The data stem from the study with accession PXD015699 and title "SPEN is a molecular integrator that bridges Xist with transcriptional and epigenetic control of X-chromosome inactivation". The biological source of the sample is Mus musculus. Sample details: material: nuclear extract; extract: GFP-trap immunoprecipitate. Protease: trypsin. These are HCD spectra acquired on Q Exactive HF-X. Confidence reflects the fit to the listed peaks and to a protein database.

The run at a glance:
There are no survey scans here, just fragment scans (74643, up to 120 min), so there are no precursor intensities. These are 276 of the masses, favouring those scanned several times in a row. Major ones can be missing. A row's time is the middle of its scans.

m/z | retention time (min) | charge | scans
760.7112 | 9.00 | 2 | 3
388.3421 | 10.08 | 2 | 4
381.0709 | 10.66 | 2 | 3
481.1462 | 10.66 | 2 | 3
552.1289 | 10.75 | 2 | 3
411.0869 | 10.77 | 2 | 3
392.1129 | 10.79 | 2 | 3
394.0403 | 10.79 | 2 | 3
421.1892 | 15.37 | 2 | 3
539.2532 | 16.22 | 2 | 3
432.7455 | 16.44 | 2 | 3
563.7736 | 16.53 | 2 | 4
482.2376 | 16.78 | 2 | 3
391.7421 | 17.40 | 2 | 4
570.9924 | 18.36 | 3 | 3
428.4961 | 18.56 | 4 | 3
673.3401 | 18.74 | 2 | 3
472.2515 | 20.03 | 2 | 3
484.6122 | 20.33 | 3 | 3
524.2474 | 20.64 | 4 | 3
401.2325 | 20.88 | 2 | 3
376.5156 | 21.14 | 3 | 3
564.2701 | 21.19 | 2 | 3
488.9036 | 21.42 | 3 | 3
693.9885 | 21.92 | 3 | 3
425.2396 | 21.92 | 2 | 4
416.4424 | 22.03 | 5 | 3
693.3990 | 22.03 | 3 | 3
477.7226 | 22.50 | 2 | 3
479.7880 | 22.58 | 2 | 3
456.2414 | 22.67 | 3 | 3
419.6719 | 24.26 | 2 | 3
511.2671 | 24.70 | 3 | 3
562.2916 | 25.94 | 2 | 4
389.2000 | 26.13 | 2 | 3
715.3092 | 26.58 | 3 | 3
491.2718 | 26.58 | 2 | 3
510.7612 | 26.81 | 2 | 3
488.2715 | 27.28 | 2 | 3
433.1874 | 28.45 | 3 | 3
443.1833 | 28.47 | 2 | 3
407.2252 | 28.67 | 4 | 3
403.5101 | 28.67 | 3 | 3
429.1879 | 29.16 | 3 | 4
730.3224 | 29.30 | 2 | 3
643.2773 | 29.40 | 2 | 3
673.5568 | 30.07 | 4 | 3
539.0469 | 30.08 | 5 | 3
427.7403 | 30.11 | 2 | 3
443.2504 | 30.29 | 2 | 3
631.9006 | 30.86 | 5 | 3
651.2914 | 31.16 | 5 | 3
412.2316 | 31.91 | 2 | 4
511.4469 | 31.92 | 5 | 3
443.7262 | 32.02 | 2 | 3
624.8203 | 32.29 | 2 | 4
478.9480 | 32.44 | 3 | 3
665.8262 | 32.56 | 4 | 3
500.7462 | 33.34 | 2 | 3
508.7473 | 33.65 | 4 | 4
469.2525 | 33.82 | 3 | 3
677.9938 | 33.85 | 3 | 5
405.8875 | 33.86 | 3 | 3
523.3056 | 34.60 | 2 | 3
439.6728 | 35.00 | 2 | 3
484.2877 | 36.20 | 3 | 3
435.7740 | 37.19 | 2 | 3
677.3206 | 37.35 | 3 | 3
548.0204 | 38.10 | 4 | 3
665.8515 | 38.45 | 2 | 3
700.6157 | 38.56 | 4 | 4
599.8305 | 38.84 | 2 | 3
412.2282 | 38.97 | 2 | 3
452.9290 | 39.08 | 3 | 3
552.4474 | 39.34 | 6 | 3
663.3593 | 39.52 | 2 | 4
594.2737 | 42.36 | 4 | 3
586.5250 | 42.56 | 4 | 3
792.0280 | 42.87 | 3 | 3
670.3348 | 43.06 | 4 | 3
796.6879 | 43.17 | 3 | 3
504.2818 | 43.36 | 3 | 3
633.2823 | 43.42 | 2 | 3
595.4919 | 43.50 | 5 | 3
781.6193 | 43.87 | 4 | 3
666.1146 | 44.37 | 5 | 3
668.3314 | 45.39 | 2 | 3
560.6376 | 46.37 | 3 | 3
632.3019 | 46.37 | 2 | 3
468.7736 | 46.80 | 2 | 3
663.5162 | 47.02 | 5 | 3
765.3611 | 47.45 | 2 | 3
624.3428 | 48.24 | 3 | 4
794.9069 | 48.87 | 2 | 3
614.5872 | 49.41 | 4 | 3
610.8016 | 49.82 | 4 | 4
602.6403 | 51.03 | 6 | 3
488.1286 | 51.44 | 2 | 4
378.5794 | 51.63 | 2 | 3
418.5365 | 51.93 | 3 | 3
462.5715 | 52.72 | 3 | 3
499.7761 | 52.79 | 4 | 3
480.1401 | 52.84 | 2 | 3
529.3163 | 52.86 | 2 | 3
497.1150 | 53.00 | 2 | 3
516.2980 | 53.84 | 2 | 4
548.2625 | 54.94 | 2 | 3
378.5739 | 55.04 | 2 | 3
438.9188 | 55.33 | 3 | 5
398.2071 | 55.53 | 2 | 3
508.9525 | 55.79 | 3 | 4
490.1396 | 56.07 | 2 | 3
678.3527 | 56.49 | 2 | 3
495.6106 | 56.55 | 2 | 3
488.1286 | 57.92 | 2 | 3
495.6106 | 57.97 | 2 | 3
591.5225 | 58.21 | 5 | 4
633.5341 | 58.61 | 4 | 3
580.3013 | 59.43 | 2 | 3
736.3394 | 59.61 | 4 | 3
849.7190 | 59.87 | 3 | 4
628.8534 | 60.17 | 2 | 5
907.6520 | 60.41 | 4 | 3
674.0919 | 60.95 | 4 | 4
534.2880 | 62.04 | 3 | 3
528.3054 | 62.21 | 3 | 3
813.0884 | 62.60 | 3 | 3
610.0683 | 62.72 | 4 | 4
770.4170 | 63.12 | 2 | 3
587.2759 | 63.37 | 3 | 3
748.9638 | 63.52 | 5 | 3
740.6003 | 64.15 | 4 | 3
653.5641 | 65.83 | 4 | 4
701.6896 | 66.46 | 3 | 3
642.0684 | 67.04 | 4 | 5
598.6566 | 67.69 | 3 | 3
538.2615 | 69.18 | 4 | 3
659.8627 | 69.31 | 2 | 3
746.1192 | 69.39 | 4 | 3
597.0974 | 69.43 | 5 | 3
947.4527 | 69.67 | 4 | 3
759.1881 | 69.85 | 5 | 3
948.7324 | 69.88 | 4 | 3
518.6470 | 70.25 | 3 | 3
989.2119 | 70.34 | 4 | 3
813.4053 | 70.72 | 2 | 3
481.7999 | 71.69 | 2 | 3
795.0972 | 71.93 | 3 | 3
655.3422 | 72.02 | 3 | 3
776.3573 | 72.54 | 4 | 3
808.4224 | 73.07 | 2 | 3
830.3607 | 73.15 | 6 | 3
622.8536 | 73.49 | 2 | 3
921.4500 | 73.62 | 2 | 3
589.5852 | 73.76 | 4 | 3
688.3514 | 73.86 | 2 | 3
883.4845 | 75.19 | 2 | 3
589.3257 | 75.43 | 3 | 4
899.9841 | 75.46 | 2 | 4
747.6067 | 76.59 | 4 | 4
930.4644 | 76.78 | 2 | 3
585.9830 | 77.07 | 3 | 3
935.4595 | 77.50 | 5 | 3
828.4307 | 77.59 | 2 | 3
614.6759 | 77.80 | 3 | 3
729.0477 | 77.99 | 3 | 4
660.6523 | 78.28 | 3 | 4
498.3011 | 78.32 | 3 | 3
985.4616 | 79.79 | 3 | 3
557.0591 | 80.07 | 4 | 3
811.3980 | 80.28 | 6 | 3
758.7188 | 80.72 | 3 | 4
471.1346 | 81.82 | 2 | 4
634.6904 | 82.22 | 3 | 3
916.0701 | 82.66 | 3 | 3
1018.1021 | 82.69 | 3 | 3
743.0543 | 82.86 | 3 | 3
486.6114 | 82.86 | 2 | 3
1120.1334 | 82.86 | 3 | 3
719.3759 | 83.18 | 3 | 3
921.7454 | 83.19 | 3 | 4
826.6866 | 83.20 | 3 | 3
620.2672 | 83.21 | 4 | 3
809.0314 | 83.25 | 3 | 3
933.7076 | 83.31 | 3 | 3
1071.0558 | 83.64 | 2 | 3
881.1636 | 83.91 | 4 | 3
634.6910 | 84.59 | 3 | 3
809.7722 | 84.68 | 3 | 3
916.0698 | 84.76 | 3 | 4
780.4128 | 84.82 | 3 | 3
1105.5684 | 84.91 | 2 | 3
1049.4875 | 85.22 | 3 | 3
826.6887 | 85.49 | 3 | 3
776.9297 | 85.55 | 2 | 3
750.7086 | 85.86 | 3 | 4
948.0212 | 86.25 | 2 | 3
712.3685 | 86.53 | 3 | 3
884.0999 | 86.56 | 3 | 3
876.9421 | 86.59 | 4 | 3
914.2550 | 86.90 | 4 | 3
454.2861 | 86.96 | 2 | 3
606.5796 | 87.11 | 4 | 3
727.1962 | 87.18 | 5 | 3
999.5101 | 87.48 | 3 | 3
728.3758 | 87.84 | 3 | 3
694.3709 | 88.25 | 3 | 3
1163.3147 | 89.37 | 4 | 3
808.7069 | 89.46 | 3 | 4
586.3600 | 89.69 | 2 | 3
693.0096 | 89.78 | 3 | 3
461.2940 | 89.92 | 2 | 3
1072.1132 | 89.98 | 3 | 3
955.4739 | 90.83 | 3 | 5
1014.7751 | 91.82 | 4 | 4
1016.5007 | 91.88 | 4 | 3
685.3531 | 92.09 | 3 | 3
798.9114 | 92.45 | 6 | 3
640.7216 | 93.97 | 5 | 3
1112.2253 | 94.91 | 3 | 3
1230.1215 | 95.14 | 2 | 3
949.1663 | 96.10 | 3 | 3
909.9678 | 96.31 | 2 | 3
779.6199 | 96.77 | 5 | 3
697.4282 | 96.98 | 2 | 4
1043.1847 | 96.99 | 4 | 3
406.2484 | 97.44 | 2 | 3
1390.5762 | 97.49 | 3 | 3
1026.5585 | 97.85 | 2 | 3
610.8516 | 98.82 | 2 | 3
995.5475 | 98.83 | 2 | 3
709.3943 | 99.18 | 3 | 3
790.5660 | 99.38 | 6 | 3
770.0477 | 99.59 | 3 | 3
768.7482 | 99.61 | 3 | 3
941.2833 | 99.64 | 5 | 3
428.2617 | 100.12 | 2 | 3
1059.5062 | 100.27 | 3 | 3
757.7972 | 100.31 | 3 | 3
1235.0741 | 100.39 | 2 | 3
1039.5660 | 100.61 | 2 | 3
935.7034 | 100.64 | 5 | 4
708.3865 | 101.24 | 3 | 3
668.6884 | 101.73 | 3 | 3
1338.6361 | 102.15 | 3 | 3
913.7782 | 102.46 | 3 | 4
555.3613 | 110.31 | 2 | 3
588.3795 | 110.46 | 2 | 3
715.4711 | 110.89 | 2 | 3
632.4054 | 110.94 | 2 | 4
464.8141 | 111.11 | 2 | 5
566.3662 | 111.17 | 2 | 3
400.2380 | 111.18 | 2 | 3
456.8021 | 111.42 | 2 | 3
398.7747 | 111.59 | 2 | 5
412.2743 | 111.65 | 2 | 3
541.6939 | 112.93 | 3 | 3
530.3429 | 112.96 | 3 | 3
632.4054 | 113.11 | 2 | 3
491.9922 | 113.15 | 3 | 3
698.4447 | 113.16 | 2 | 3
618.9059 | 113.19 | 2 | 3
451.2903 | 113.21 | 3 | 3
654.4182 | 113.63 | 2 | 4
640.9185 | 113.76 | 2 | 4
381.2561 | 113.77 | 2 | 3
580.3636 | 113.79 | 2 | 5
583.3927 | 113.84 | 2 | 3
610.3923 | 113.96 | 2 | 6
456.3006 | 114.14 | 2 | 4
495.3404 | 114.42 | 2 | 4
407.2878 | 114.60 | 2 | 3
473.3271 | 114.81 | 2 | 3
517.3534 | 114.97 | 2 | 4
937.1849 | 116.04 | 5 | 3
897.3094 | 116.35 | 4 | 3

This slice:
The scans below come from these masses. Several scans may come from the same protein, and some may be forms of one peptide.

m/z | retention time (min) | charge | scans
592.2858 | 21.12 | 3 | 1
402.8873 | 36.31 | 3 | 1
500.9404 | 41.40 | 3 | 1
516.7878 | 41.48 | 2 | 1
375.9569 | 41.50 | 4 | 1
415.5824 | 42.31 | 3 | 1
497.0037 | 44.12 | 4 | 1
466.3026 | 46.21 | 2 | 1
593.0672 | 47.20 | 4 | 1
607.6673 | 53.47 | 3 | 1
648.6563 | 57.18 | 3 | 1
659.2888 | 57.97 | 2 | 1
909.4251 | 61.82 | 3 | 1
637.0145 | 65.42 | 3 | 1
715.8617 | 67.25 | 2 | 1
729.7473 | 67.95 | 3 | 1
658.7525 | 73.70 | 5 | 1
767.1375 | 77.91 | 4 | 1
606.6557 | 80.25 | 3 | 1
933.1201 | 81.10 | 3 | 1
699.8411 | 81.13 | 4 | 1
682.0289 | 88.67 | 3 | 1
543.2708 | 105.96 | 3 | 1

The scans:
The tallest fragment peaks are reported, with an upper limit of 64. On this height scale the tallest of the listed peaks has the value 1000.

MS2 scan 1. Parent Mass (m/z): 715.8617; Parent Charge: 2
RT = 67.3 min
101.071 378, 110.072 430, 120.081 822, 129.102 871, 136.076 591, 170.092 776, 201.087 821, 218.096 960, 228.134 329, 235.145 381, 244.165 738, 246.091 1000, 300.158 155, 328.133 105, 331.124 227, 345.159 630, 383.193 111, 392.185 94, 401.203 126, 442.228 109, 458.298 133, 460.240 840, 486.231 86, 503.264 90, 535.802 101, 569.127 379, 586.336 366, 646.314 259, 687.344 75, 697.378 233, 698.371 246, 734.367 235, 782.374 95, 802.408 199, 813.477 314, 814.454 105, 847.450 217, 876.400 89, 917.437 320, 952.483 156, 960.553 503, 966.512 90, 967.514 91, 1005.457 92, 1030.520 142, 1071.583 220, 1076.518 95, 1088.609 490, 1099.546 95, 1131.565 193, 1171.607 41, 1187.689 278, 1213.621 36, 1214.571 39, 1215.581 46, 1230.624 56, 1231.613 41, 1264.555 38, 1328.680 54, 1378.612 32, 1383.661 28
Match: AEVTLDGVWPTDK (very high, 99%)
Labelled peaks: 129.102 is y1-H2O | 201.087 is b2 | 300.158 is b3 | 383.193 is b4-H2O | 401.203 is b4 | 442.228 is y4-H2O | 460.240 is y4 | 646.314 is y5 | 802.408 is y7 | 917.437 is y8 | 1030.520 is y9 | 1131.565 is y10 | 1230.624 is y11

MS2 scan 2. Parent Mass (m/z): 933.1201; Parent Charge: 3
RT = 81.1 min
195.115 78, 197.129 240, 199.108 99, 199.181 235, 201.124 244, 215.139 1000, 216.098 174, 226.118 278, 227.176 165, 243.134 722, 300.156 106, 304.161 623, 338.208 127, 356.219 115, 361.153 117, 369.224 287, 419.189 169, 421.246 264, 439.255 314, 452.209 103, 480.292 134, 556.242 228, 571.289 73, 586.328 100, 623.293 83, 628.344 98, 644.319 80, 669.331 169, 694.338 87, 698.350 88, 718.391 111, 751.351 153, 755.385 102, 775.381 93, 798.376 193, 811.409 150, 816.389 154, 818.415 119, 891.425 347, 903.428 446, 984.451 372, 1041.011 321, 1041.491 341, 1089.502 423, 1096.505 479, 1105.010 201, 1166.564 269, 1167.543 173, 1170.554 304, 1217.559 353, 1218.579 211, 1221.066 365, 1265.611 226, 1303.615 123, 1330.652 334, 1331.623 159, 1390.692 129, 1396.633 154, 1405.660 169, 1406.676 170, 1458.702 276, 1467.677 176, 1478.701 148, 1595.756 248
Match: ELLTMQLADWHQLQADSFIHDER with an M+1 precursor (very high, 99%)
Labelled peaks: 199.181 is LL-CO internal | 215.139 is a2 | 227.176 is LL internal | 243.134 is b2 | 300.156 is LAD internal | 304.161 is y2 | 338.208 is b3-H2O | 356.219 is b3 | 361.153 is TMQ internal | 419.189 is y3 | 439.255 is b4-H2O | 556.242 is y4 | 669.331 is y5 | 698.350 is b6-H2O | 798.376 is y13++ | 816.389 is y6 | 891.425 is y14++ | 903.428 is y7 | 984.451 is y16++ | 1041.011 is y17++ | 1089.502 is y9 | 1096.505 is y18-NH3++ | 1105.010 is y18++ | 1170.554 is y19++ | 1217.559 is y10 | 1221.066 is y20++ | 1330.652 is y11 | 1458.702 is y12 | 1595.756 is y13

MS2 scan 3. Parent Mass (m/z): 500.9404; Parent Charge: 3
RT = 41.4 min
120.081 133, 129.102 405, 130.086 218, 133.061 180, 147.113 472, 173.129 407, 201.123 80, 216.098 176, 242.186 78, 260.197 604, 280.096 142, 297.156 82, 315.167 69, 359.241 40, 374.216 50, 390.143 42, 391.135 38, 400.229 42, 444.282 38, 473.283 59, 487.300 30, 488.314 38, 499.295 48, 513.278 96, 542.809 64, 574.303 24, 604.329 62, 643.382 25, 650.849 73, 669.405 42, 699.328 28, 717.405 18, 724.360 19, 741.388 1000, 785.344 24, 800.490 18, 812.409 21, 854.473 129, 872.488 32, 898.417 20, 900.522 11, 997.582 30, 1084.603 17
Match: SLSESPFKVHLEK (high, 90%)
Labelled peaks: 120.081 is immonium F | 129.102 is y1-H2O | 130.086 is y1-NH3 | 147.113 is y1 | 173.129 is a2 | 201.123 is b2 | 499.295 is y8++ | 542.809 is y9++ | 604.329 is b11-H2O++ | 650.849 is y11++ | 900.522 is y7 | 997.582 is y8

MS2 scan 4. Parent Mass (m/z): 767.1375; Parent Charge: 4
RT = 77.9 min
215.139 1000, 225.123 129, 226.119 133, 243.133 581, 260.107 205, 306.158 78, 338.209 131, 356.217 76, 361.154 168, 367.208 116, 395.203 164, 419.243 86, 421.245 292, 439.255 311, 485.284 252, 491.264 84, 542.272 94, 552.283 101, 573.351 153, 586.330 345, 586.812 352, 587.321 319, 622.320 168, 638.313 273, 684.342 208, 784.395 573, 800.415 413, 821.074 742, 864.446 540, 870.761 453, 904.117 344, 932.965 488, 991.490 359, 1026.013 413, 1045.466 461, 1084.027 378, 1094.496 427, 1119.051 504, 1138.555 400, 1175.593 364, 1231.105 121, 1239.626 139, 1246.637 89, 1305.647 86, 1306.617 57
Match: ELLTMQLADWHQLQADSFIHDERLR (high, 90%)
Labelled peaks: 215.139 is a2 | 225.123 is b2-H2O | 243.133 is b2 | 260.107 is MQ internal | 338.209 is b3-H2O | 356.217 is b3 | 361.154 is TMQ internal | 439.255 is b4-H2O | 573.351 is y4 | 586.812 is y9++ | 622.320 is y15+++ | 684.342 is y16+++ | 800.415 is y13++ | 864.446 is y14++ | 904.117 is y22+++ | 932.965 is y15++ | 1026.013 is y16++ | 1119.051 is y18++ | 1175.593 is y19++ | 1231.105 is y20-NH3++ | 1239.626 is y20++

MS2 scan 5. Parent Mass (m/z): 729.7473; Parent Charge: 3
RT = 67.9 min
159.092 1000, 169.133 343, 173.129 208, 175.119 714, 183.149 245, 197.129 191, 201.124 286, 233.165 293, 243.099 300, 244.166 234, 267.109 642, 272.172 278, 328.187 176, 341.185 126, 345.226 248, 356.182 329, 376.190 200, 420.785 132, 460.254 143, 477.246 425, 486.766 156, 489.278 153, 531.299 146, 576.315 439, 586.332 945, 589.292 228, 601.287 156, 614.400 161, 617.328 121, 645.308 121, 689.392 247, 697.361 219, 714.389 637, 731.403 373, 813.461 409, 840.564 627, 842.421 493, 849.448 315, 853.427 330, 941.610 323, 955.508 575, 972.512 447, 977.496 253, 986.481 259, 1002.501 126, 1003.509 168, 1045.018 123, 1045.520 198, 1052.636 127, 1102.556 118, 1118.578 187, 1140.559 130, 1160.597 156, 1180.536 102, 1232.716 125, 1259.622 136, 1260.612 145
Match: KLDEDLQLYQTPLELKLK (high, 90%)
Labelled peaks: 420.785 is y7++ | 601.287 is b5 | 840.564 is y7 | 842.421 is b7 | 941.610 is y8 | 955.508 is b8 | 1052.636 is y9-NH3 | 1118.578 is b9 | 1232.716 is y10

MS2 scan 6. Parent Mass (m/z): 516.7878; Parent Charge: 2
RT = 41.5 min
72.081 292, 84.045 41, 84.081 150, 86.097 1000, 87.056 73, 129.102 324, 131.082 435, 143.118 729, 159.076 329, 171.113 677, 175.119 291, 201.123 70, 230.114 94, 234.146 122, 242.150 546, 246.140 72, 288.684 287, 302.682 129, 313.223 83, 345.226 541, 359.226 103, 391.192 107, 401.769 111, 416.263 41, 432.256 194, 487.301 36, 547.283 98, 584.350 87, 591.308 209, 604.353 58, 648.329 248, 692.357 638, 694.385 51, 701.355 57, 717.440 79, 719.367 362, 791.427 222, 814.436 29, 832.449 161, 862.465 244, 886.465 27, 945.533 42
Match: GLAVTSISER (very high, 99%)
Labelled peaks: 72.081 is immonium V | 84.045 is immonium E-H2O | 86.097 is immonium L/I | 143.118 is a2 | 171.113 is b2 | 175.119 is y1 | 201.123 is VT internal | 242.150 is b3 | 391.192 is y3 | 591.308 is y5 | 692.357 is y6 | 791.427 is y7 | 862.465 is y8
Apparently also in the isolation window: HGKAPILIATDVASR, charge 3, m/z 516.97; its peaks: 432.256 is y4 | 547.283 is y5 | 604.353 is b6 | 648.329 is y6 | 717.440 is b7 | 719.367 is y7 | 832.449 is y8 | 945.533 is y9

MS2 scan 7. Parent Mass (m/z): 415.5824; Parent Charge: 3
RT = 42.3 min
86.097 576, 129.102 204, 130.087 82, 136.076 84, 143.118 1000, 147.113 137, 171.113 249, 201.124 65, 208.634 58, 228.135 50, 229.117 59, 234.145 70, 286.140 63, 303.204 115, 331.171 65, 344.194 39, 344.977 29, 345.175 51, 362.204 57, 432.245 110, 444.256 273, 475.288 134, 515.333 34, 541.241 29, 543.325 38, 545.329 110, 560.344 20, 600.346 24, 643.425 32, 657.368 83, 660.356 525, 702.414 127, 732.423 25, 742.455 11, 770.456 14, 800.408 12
Match: SRSIVGGLLQSK (very high, 99%)
Labelled peaks: 86.097 is immonium L/I | 129.102 is y1-H2O | 130.087 is y1-NH3 | 147.113 is y1 | 228.135 is GGL internal | 234.145 is y2 | 331.171 is b3 | 344.194 is y3-H2O | 345.175 is y3-NH3 | 362.204 is y3 | 444.256 is b4 | 475.288 is y4 | 515.333 is a5 | 543.325 is b5 | 600.346 is b6 | 657.368 is b7 | 702.414 is y7 | 742.455 is a8 | 770.456 is b8
Apparently also in the isolation window: GLDIEGVK, charge 2, m/z 415.73; its peaks: 171.113 is b2 | 286.140 is b3 | 303.204 is y3 | 432.245 is y4 | 545.329 is y5 | 660.356 is y6

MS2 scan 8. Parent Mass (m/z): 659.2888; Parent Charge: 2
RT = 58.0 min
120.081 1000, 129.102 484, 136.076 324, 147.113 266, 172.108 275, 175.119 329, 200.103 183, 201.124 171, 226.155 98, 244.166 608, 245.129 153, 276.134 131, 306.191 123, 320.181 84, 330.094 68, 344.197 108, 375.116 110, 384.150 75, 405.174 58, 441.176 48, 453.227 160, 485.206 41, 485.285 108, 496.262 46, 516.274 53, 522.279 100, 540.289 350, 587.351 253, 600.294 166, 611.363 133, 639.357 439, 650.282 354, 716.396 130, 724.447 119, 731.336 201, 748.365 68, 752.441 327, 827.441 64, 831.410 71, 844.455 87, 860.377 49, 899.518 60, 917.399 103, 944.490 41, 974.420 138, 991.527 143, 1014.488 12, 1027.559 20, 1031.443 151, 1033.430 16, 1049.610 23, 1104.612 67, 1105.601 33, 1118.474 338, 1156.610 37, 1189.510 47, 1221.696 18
Match: QASGGGEMFFMR (very high, 99%)
Labelled peaks: 120.081 is immonium F | 172.108 is a2 | 175.119 is y1 | 200.103 is b2 | 384.150 is b5-NH3 | 441.176 is b6-NH3 | 453.227 is y3 | 600.294 is y4 | 650.282 is p-H2O++ | 731.336 is y5 | 860.377 is y6 | 917.399 is y7 | 974.420 is y8 | 1031.443 is y9 | 1118.474 is y10 | 1189.510 is y11

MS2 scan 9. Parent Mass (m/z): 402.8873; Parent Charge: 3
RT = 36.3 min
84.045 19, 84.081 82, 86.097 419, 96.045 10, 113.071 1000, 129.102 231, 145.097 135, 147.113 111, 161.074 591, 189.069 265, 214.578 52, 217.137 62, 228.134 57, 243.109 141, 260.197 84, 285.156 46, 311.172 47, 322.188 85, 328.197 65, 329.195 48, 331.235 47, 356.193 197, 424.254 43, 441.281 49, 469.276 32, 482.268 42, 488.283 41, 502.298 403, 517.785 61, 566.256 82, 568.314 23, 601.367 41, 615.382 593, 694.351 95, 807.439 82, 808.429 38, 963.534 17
Match: ATAGVLKDEFR (very high, 99%)
Labelled peaks: 84.045 is immonium E-H2O | 84.081 is immonium K-NH3 | 86.097 is immonium L/I | 145.097 is a2 | 322.188 is y2 | 482.268 is y8++ | 517.785 is y9++ | 566.256 is y4 | 568.314 is y10++ | 694.351 is y5 | 807.439 is y6 | 963.534 is y8

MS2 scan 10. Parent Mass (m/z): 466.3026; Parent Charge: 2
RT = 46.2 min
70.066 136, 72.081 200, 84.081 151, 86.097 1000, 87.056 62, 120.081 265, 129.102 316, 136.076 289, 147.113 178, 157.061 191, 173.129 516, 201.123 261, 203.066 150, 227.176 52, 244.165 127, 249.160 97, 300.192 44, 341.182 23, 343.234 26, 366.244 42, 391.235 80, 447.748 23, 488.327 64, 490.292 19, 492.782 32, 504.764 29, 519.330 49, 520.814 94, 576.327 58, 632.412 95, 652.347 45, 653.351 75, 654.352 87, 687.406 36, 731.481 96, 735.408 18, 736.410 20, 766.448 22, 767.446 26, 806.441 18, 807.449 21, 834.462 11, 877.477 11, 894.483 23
Match: SLVLKFPK (very high, 99%)
Labelled peaks: 70.066 is immonium P | 72.081 is immonium V | 84.081 is immonium K-NH3 | 86.097 is immonium L/I | 120.081 is immonium F | 129.102 is y1-H2O | 147.113 is y1 | 173.129 is a2 | 201.123 is b2 | 244.165 is y2 | 300.192 is b3 | 366.244 is y6++ | 391.235 is y3 | 488.327 is VLKF internal | 519.330 is y4 | 632.412 is y5 | 731.481 is y6

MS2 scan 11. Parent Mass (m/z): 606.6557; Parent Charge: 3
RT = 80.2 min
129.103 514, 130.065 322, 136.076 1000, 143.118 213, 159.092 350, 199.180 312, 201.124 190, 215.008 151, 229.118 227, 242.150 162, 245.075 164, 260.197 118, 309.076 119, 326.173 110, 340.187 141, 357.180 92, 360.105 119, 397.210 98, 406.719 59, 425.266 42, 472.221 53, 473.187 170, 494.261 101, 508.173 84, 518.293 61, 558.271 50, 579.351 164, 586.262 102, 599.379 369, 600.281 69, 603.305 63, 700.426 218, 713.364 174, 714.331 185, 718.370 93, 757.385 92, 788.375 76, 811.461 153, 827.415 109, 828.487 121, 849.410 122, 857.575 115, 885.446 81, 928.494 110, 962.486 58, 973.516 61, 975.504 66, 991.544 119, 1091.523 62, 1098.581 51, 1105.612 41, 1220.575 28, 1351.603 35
Match: LDEDLQLYQTPLELK (very high, 99%)
Labelled peaks: 129.103 is y1-H2O | 136.076 is immonium Y | 201.124 is a2 | 229.118 is b2 | 260.197 is y2 | 340.187 is PLE internal | 357.180 is DLQ internal | 360.105 is DED internal | 473.187 is b4 | 599.379 is y5 | 700.426 is y6 | 714.331 is b6 | 811.461 is y7-NH3 | 827.415 is b7 | 828.487 is y7 | 991.544 is y8

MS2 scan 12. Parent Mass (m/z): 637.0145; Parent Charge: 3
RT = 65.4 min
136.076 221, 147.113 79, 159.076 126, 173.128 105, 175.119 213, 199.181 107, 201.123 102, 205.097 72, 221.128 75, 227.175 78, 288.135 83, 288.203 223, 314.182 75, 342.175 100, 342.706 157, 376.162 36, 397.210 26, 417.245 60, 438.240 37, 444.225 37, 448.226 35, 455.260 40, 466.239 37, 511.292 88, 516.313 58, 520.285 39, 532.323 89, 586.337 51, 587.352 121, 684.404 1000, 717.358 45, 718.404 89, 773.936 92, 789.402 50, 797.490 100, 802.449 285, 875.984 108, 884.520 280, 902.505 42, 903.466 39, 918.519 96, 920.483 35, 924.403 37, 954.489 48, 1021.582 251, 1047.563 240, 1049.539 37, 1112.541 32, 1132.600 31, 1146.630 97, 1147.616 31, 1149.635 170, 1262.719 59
Match: GTFGGNIIQHSIPAVELR (very high, 99%)
Labelled peaks: 159.076 is b2 | 173.128 is SI-CO internal | 175.119 is y1 | 199.181 is II-CO internal | 201.123 is SI internal | 205.097 is FG internal | 227.175 is II internal | 288.135 is b3-H2O | 288.203 is y2 | 342.175 is GGNI internal | 342.706 is y6++ | 376.162 is FGGN internal | 397.210 is PAVE internal | 417.245 is y3 | 466.239 is IQHS internal | 511.292 is y9++ | 516.313 is y4 | 587.352 is y5 | 684.404 is y6 | 773.936 is y14++ | 797.490 is y7 | 802.449 is y15++ | 875.984 is y16++ | 884.520 is y8 | 1021.582 is y9 | 1112.541 is b11 | 1132.600 is y10-NH3 | 1149.635 is y10 | 1262.719 is y11
Apparently also in the isolation window: KVESLWPIFR, charge 2, m/z 637.87; its peaks: 532.323 is y4 | 718.404 is y5 | 918.519 is y7 | 1047.563 is y8 | 1146.630 is y9

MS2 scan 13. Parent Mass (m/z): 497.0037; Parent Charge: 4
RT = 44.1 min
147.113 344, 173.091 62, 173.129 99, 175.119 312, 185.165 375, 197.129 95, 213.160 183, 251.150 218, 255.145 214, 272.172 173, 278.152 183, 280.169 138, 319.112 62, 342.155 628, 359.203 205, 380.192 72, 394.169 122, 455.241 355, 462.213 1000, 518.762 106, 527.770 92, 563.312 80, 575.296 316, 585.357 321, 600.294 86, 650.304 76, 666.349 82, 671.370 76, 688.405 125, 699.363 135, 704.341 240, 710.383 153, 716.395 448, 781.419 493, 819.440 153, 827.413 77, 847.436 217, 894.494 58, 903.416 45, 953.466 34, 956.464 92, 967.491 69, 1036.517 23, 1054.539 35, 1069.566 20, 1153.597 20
Match: FGHIPSKGETVQEICSPR (very high, 99%)
Labelled peaks: 175.119 is y1 | 251.150 is HI internal | 255.145 is y2-NH3 | 272.172 is y2 | 342.155 is b3 | 359.203 is y3 | 455.241 is b4 | 462.213 is y4 | 518.762 is b10-H2O++ | 527.770 is b10++ | 575.296 is y5 | 704.341 is y6 | 1036.517 is b10-H2O | 1054.539 is b10 | 1153.597 is b11

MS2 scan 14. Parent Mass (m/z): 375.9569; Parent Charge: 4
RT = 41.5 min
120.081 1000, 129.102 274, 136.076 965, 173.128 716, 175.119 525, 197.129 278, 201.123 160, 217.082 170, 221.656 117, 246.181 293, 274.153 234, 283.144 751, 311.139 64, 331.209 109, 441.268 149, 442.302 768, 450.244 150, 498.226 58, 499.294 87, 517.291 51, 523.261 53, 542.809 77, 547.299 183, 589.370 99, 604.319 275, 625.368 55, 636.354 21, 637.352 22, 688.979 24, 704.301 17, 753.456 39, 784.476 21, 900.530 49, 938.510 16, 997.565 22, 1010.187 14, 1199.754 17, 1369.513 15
Same neutral mass as scan 3, at another charge and at about the same time. Recurring here: that scan's b2, y7, y8++ and y9++.
Match: SLSESPFKVHLEK (very high, 99%)
Labelled peaks: 120.081 is immonium F | 129.102 is y1-H2O | 173.128 is a2 | 201.123 is b2 | 499.294 is y8++ | 542.809 is y9++ | 604.319 is b11-H2O++ | 625.368 is y5 | 753.456 is y6 | 900.530 is y7

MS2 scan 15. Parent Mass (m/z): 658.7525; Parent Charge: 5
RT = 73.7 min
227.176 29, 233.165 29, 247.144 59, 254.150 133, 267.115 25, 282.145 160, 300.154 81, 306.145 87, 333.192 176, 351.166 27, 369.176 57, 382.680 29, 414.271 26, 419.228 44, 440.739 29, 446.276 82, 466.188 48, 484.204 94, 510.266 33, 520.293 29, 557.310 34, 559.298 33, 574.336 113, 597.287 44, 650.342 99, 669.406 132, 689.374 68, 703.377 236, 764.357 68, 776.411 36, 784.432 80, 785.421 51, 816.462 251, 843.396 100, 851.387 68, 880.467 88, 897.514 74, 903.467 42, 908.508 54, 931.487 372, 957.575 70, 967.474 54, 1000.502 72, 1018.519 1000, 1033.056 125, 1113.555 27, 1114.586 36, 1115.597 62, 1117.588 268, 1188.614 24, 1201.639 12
Match: GTFGGNIIQHSIPAVELRQPFFPTHMGPIK (low, 60%); alternatively another sequence or form (low, 40%)
Labelled peaks: 306.145 is b3 | 414.271 is y4 | 440.739 is y8++ | 880.467 is y8 | 1033.056 is y18++ | 1201.639 is y21++
Apparently also in the isolation window: EAVSDLEQLWK, charge 2, m/z 659.34; its peaks: 300.154 is b3 | 333.192 is y2 | 446.276 is y3 | 574.336 is y4 | 703.377 is y5 | 816.462 is y6 | 931.487 is y7 | 1018.519 is y8 | 1117.588 is y9

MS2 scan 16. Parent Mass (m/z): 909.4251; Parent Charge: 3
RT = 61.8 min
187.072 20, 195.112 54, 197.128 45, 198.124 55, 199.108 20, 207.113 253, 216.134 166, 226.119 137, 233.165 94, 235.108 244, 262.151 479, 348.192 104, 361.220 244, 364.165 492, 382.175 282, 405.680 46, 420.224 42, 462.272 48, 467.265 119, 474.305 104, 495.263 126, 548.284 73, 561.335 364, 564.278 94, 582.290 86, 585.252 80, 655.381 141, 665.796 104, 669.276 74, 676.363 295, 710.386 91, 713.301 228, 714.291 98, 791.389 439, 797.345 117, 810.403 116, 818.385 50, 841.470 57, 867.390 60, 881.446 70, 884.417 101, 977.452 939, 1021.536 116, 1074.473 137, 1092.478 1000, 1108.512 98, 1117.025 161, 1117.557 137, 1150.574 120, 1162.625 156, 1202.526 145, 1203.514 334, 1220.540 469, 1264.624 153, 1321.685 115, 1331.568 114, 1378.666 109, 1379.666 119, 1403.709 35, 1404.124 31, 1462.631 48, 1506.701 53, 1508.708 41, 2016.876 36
Match: FSFLSKPVDENNQQDGEDDSLVSR (very high, 99%)
Labelled peaks: 187.072 is GE internal | 197.128 is PV internal | 198.124 is SK-H2O internal | 207.113 is a2 | 216.134 is SK internal | 235.108 is b2 | 262.151 is y2 | 348.192 is SFL internal | 361.220 is y3 | 364.165 is b3-H2O | 382.175 is b3 | 467.265 is a4 | 474.305 is y4 | 495.263 is b4 | 561.335 is y5 | 564.278 is b5-H2O | 582.290 is b5 | 665.796 is y12-H2O++ | 676.363 is y6 | 710.386 is b6 | 791.389 is y7 | 977.452 is y9 | 1021.536 is b9 | 1074.473 is y10-H2O | 1092.478 is y10 | 1150.574 is b10 | 1202.526 is y11-H2O | 1203.514 is y11-NH3 | 1220.540 is y11 | 1264.624 is b11 | 1331.568 is y12-NH3 | 1378.666 is b12 | 1379.666 is b12 iso1 | 1462.631 is y13 | 2016.876 is y18

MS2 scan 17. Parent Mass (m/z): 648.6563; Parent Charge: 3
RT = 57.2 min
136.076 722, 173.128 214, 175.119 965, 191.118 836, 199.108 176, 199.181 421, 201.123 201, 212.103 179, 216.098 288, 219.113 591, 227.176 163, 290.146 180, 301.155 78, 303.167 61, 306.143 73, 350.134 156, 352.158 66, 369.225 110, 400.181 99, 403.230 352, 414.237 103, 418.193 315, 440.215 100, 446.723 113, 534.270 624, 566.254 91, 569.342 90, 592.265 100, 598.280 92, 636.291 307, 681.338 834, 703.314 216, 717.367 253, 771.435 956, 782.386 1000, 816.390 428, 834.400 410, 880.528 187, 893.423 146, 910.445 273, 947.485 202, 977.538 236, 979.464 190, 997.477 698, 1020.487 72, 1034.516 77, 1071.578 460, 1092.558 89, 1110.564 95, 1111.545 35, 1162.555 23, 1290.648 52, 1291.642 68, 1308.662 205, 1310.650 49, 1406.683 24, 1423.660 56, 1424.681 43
Match: FASSKDPTISQTFMLDR (very high, 99%)
Labelled peaks: 173.128 is IS-CO internal | 175.119 is y1 | 191.118 is a2 | 199.108 is PT internal | 201.123 is IS internal | 216.098 is SQ internal | 219.113 is b2 | 290.146 is y2 | 303.167 is SSK internal | 306.143 is b3 | 403.230 is y3 | 418.193 is SSKD internal | 446.723 is y7-H2O++ | 534.270 is y4 | 681.338 is y5 | 782.386 is y6 | 816.390 is b8-H2O | 834.400 is b8 | 893.423 is y7-NH3 | 910.445 is y7 | 947.485 is b9 | 979.464 is y8-H2O | 997.477 is y8 | 1034.516 is b10 | 1092.558 is y9-H2O | 1110.564 is y9 | 1290.648 is y11-H2O | 1291.642 is y11-NH3 | 1308.662 is y11

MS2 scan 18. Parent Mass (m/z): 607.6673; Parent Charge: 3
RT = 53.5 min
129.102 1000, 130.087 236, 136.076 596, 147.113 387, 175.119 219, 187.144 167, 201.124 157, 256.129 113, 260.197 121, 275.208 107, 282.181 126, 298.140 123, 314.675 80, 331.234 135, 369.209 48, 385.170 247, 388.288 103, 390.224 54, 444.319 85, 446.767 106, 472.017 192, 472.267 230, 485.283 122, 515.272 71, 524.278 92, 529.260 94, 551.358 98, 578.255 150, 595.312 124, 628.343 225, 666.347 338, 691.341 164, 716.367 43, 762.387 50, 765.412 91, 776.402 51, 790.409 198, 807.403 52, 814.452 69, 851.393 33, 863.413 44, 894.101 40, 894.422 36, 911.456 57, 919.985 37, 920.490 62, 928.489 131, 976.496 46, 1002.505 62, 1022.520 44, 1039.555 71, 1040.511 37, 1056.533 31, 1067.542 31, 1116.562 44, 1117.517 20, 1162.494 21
Match: SPAEPIAVQNNQQLALK (very high, 99%)
Labelled peaks: 129.102 is y1-H2O | 130.087 is y1-NH3 | 147.113 is y1 | 256.129 is b3 | 260.197 is y2 | 282.181 is PIA internal | 298.140 is PAE internal | 331.234 is y3 | 385.170 is b4 | 444.319 is y4 | 595.312 is b6 | 666.347 is b7 | 765.412 is b8 | 1039.555 is y9-NH3

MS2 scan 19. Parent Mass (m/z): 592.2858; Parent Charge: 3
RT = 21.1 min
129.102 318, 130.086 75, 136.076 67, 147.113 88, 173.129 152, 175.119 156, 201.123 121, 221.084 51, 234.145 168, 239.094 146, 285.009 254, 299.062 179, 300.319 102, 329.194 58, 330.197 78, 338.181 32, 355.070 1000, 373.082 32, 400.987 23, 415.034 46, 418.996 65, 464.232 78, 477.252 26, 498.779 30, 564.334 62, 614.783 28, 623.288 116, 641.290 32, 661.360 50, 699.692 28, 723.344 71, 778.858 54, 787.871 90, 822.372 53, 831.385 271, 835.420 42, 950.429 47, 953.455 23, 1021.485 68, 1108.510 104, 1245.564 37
Match: LSESLHSADENKTESK (very high, 99%)
Labelled peaks: 129.102 is y1-H2O | 130.086 is y1-NH3 | 147.113 is y1 | 173.129 is a2 | 201.123 is b2 | 234.145 is y2 | 338.181 is SLH internal | 464.232 is y4 | 614.783 is y11-NH3++ | 623.288 is y11++ | 723.344 is y13++ | 778.858 is y14-H2O++ | 787.871 is y14++ | 822.372 is y15-H2O++ | 831.385 is y15++ | 835.420 is y7 | 950.429 is y8 | 1021.485 is y9 | 1108.510 is y10 | 1245.564 is y11

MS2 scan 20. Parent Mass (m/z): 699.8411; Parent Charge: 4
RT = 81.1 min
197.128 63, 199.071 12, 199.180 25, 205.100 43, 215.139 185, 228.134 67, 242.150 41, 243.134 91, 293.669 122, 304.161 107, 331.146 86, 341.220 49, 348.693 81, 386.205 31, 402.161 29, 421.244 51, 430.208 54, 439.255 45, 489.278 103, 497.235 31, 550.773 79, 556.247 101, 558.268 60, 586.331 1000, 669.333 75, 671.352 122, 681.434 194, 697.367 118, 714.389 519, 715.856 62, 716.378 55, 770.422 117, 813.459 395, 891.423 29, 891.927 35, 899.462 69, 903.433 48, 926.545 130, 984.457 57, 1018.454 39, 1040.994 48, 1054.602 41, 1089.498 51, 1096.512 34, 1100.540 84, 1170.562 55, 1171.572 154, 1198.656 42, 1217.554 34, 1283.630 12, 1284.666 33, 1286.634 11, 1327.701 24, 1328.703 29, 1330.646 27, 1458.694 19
Relative to scan 4, this peptide measures about 269.19 Da lighter. Recurring here: scan 4's b2. Moved by the same mass, divided by the ion's charge: scan 4's y4 to 304.161 (y2 here), y16++ to 891.423 (y14++ here), y18++ to 984.457 (y16++ here), y19++ to 1040.994 (y17++ here).
Match: ELLTMQLADWHQLQADSFIHDER (very high, 99%)
Labelled peaks: 215.139 is a2 | 243.134 is b2 | 304.161 is y2 | 402.161 is y3-NH3 | 439.255 is b4-H2O | 556.247 is y4 | 669.333 is y5 | 891.423 is y14++ | 891.927 is y14++ iso1 | 903.433 is y7 | 984.457 is y16++ | 1018.454 is y8 | 1040.994 is y17++ | 1089.498 is y9 | 1096.512 is y18-NH3++ | 1170.562 is y19++ | 1217.554 is y10 | 1330.646 is y11 | 1458.694 is y12

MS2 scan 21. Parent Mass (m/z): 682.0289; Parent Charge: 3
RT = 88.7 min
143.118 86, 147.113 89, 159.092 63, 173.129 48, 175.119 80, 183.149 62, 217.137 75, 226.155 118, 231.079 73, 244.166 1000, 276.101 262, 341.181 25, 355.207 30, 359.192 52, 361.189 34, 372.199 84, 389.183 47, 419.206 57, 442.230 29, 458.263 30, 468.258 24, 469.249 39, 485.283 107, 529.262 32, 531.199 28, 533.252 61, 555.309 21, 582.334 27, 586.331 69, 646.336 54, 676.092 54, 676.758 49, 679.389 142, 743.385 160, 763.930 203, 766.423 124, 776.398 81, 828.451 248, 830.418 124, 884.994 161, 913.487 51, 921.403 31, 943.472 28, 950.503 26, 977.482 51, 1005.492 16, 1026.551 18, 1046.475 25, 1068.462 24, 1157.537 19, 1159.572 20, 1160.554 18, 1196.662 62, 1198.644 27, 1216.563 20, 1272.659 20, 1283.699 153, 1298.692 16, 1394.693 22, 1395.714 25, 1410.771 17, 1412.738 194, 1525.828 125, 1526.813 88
Match: SGMLESGIDRIISQVVDPK (very high, 99%)
Labelled peaks: 147.113 is y1 | 226.155 is y2-H2O | 244.166 is y2 | 276.101 is b3 | 341.181 is y3-H2O | 359.192 is y3 | 361.189 is a4 | 389.183 is b4 | 442.230 is QVVD internal | 458.263 is y4 | 763.930 is y14++ | 828.451 is y15++ | 884.994 is y16++ | 950.503 is y17++ | 1159.572 is b11 | 1272.659 is b12

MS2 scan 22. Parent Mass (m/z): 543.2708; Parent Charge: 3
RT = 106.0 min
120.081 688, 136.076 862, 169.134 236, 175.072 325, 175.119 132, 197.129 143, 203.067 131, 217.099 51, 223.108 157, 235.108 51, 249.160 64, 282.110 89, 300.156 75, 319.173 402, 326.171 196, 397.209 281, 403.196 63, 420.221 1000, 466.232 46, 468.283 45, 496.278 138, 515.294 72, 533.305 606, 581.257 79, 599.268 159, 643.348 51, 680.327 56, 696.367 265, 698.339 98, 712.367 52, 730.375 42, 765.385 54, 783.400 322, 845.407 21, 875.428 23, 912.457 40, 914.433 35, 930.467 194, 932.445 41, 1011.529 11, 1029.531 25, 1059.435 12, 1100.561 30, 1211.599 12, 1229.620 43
Match: DSPVEAVFSYLTGSR (very high, 99%)
Labelled peaks: 120.081 is immonium F | 136.076 is immonium Y | 169.134 is PV-CO internal | 175.072 is a2 | 175.119 is y1 | 197.129 is PV internal | 203.067 is b2 | 217.099 is FS-H2O internal | 235.108 is FS internal | 282.110 is b3-H2O | 300.156 is VEA internal | 319.173 is y3 | 326.171 is PVE internal | 397.209 is PVEA internal | 403.196 is y4-NH3 | 420.221 is y4 | 496.278 is PVEAV internal | 515.294 is y5-H2O | 533.305 is y5 | 581.257 is b6-H2O | 599.268 is b6 | 643.348 is PVEAVF internal | 680.327 is b7-H2O | 696.367 is y6 | 698.339 is b7 | 765.385 is y7-H2O | 783.400 is y7 | 845.407 is b8 | 912.457 is y8-H2O | 914.433 is b9-H2O | 930.467 is y8 | 932.445 is b9 | 1011.529 is y9-H2O | 1029.531 is y9 | 1100.561 is y10 | 1211.599 is y11-H2O | 1229.620 is y11

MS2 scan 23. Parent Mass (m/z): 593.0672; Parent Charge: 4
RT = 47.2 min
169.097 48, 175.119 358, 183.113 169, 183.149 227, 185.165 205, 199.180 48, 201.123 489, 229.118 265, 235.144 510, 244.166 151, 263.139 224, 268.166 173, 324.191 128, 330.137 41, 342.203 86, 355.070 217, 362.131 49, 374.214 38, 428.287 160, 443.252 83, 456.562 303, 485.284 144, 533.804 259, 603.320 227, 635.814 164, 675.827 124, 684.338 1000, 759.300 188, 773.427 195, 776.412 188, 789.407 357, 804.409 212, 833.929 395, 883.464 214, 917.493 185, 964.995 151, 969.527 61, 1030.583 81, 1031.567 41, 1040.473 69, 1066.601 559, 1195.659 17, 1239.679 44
Match: EVIVYVDDNQKPPVGEGLNRK (high, 90%)
Labelled peaks: 201.123 is a2 | 229.118 is b2 | 324.191 is b3-H2O | 342.203 is b3 | 533.804 is y10++ | 773.427 is y7 | 776.412 is y14++ | 833.929 is y15++ | 883.464 is y16++ | 964.995 is y17++ | 1066.601 is y10

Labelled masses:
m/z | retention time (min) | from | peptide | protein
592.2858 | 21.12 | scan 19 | LSESLHSADENKTESK | Bod1l
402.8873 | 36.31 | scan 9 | ATAGVLKDEFR | Bod1l
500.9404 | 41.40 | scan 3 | SLSESPFKVHLEK | Nup98
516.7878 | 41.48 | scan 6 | GLAVTSISER | Bod1l
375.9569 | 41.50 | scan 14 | SLSESPFKVHLEK | Nup98
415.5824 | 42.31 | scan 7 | SRSIVGGLLQSK | Nup98
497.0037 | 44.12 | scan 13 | FGHIPSKGETVQEICSPR | Nup98
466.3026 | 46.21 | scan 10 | SLVLKFPK | Taf1
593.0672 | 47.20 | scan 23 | EVIVYVDDNQKPPVGEGLNRK | Nup98
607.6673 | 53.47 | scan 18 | SPAEPIAVQNNQQLALK | Ints7
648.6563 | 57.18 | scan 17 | FASSKDPTISQTFMLDR | Gtf3c4
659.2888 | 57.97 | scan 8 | QASGGGEMFFMR | Taf1
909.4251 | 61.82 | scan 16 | FSFLSKPVDENNQQDGEDDSLVSR | Nup98
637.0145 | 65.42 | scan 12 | GTFGGNIIQHSIPAVELR | Taf1
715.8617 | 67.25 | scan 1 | AEVTLDGVWPTDK | Nup98
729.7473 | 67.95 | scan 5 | KLDEDLQLYQTPLELKLK | Nup98
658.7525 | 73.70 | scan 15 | GTFGGNIIQHSIPAVELRQPFFPTHMGPIK (uncertain) | Taf1, if the peptide is right
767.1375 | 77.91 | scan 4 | ELLTMQLADWHQLQADSFIHDERLR | Nup98
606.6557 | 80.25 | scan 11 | LDEDLQLYQTPLELK | Nup98
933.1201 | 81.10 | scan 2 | ELLTMQLADWHQLQADSFIHDER with an M+1 precursor | Nup98
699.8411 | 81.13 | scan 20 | ELLTMQLADWHQLQADSFIHDER | Nup98
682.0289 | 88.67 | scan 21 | SGMLESGIDRIISQVVDPK | Bod1l
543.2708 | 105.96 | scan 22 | DSPVEAVFSYLTGSR | Nup98

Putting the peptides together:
- Scans 1, 2, 3, 4, 5, 7, 11, 13, 14, 16, 20, 22 and 23: 11 peptides of Nuclear pore complex protein Nup98-Nup96 (Nup98, Q6PFD9). These scans cover residues 634-657, 798-831, 1012-1029, 1040-1051, 1187-1199, 1206-1223, 1327-1341 and 1372-1396 of its 1816 residues.
- Scans 6, 9, 19 and 21: 4 peptides of Biorientation of chromosomes in cell division protein 1-like 1 (Bod1l, E9Q6J5). These scans cover residues 122-140, 631-646, 1152-1162 and 1181-1190 of its 3032 residues.
- Scans 8, 10 and 12: 3 peptides of Transcription initiation factor TFIID subunit 1 (Taf1, Q80UV9). These scans cover residues 603-620, 676-687 and 1361-1368 of its 1891 residues. Scan 15 may belong here too.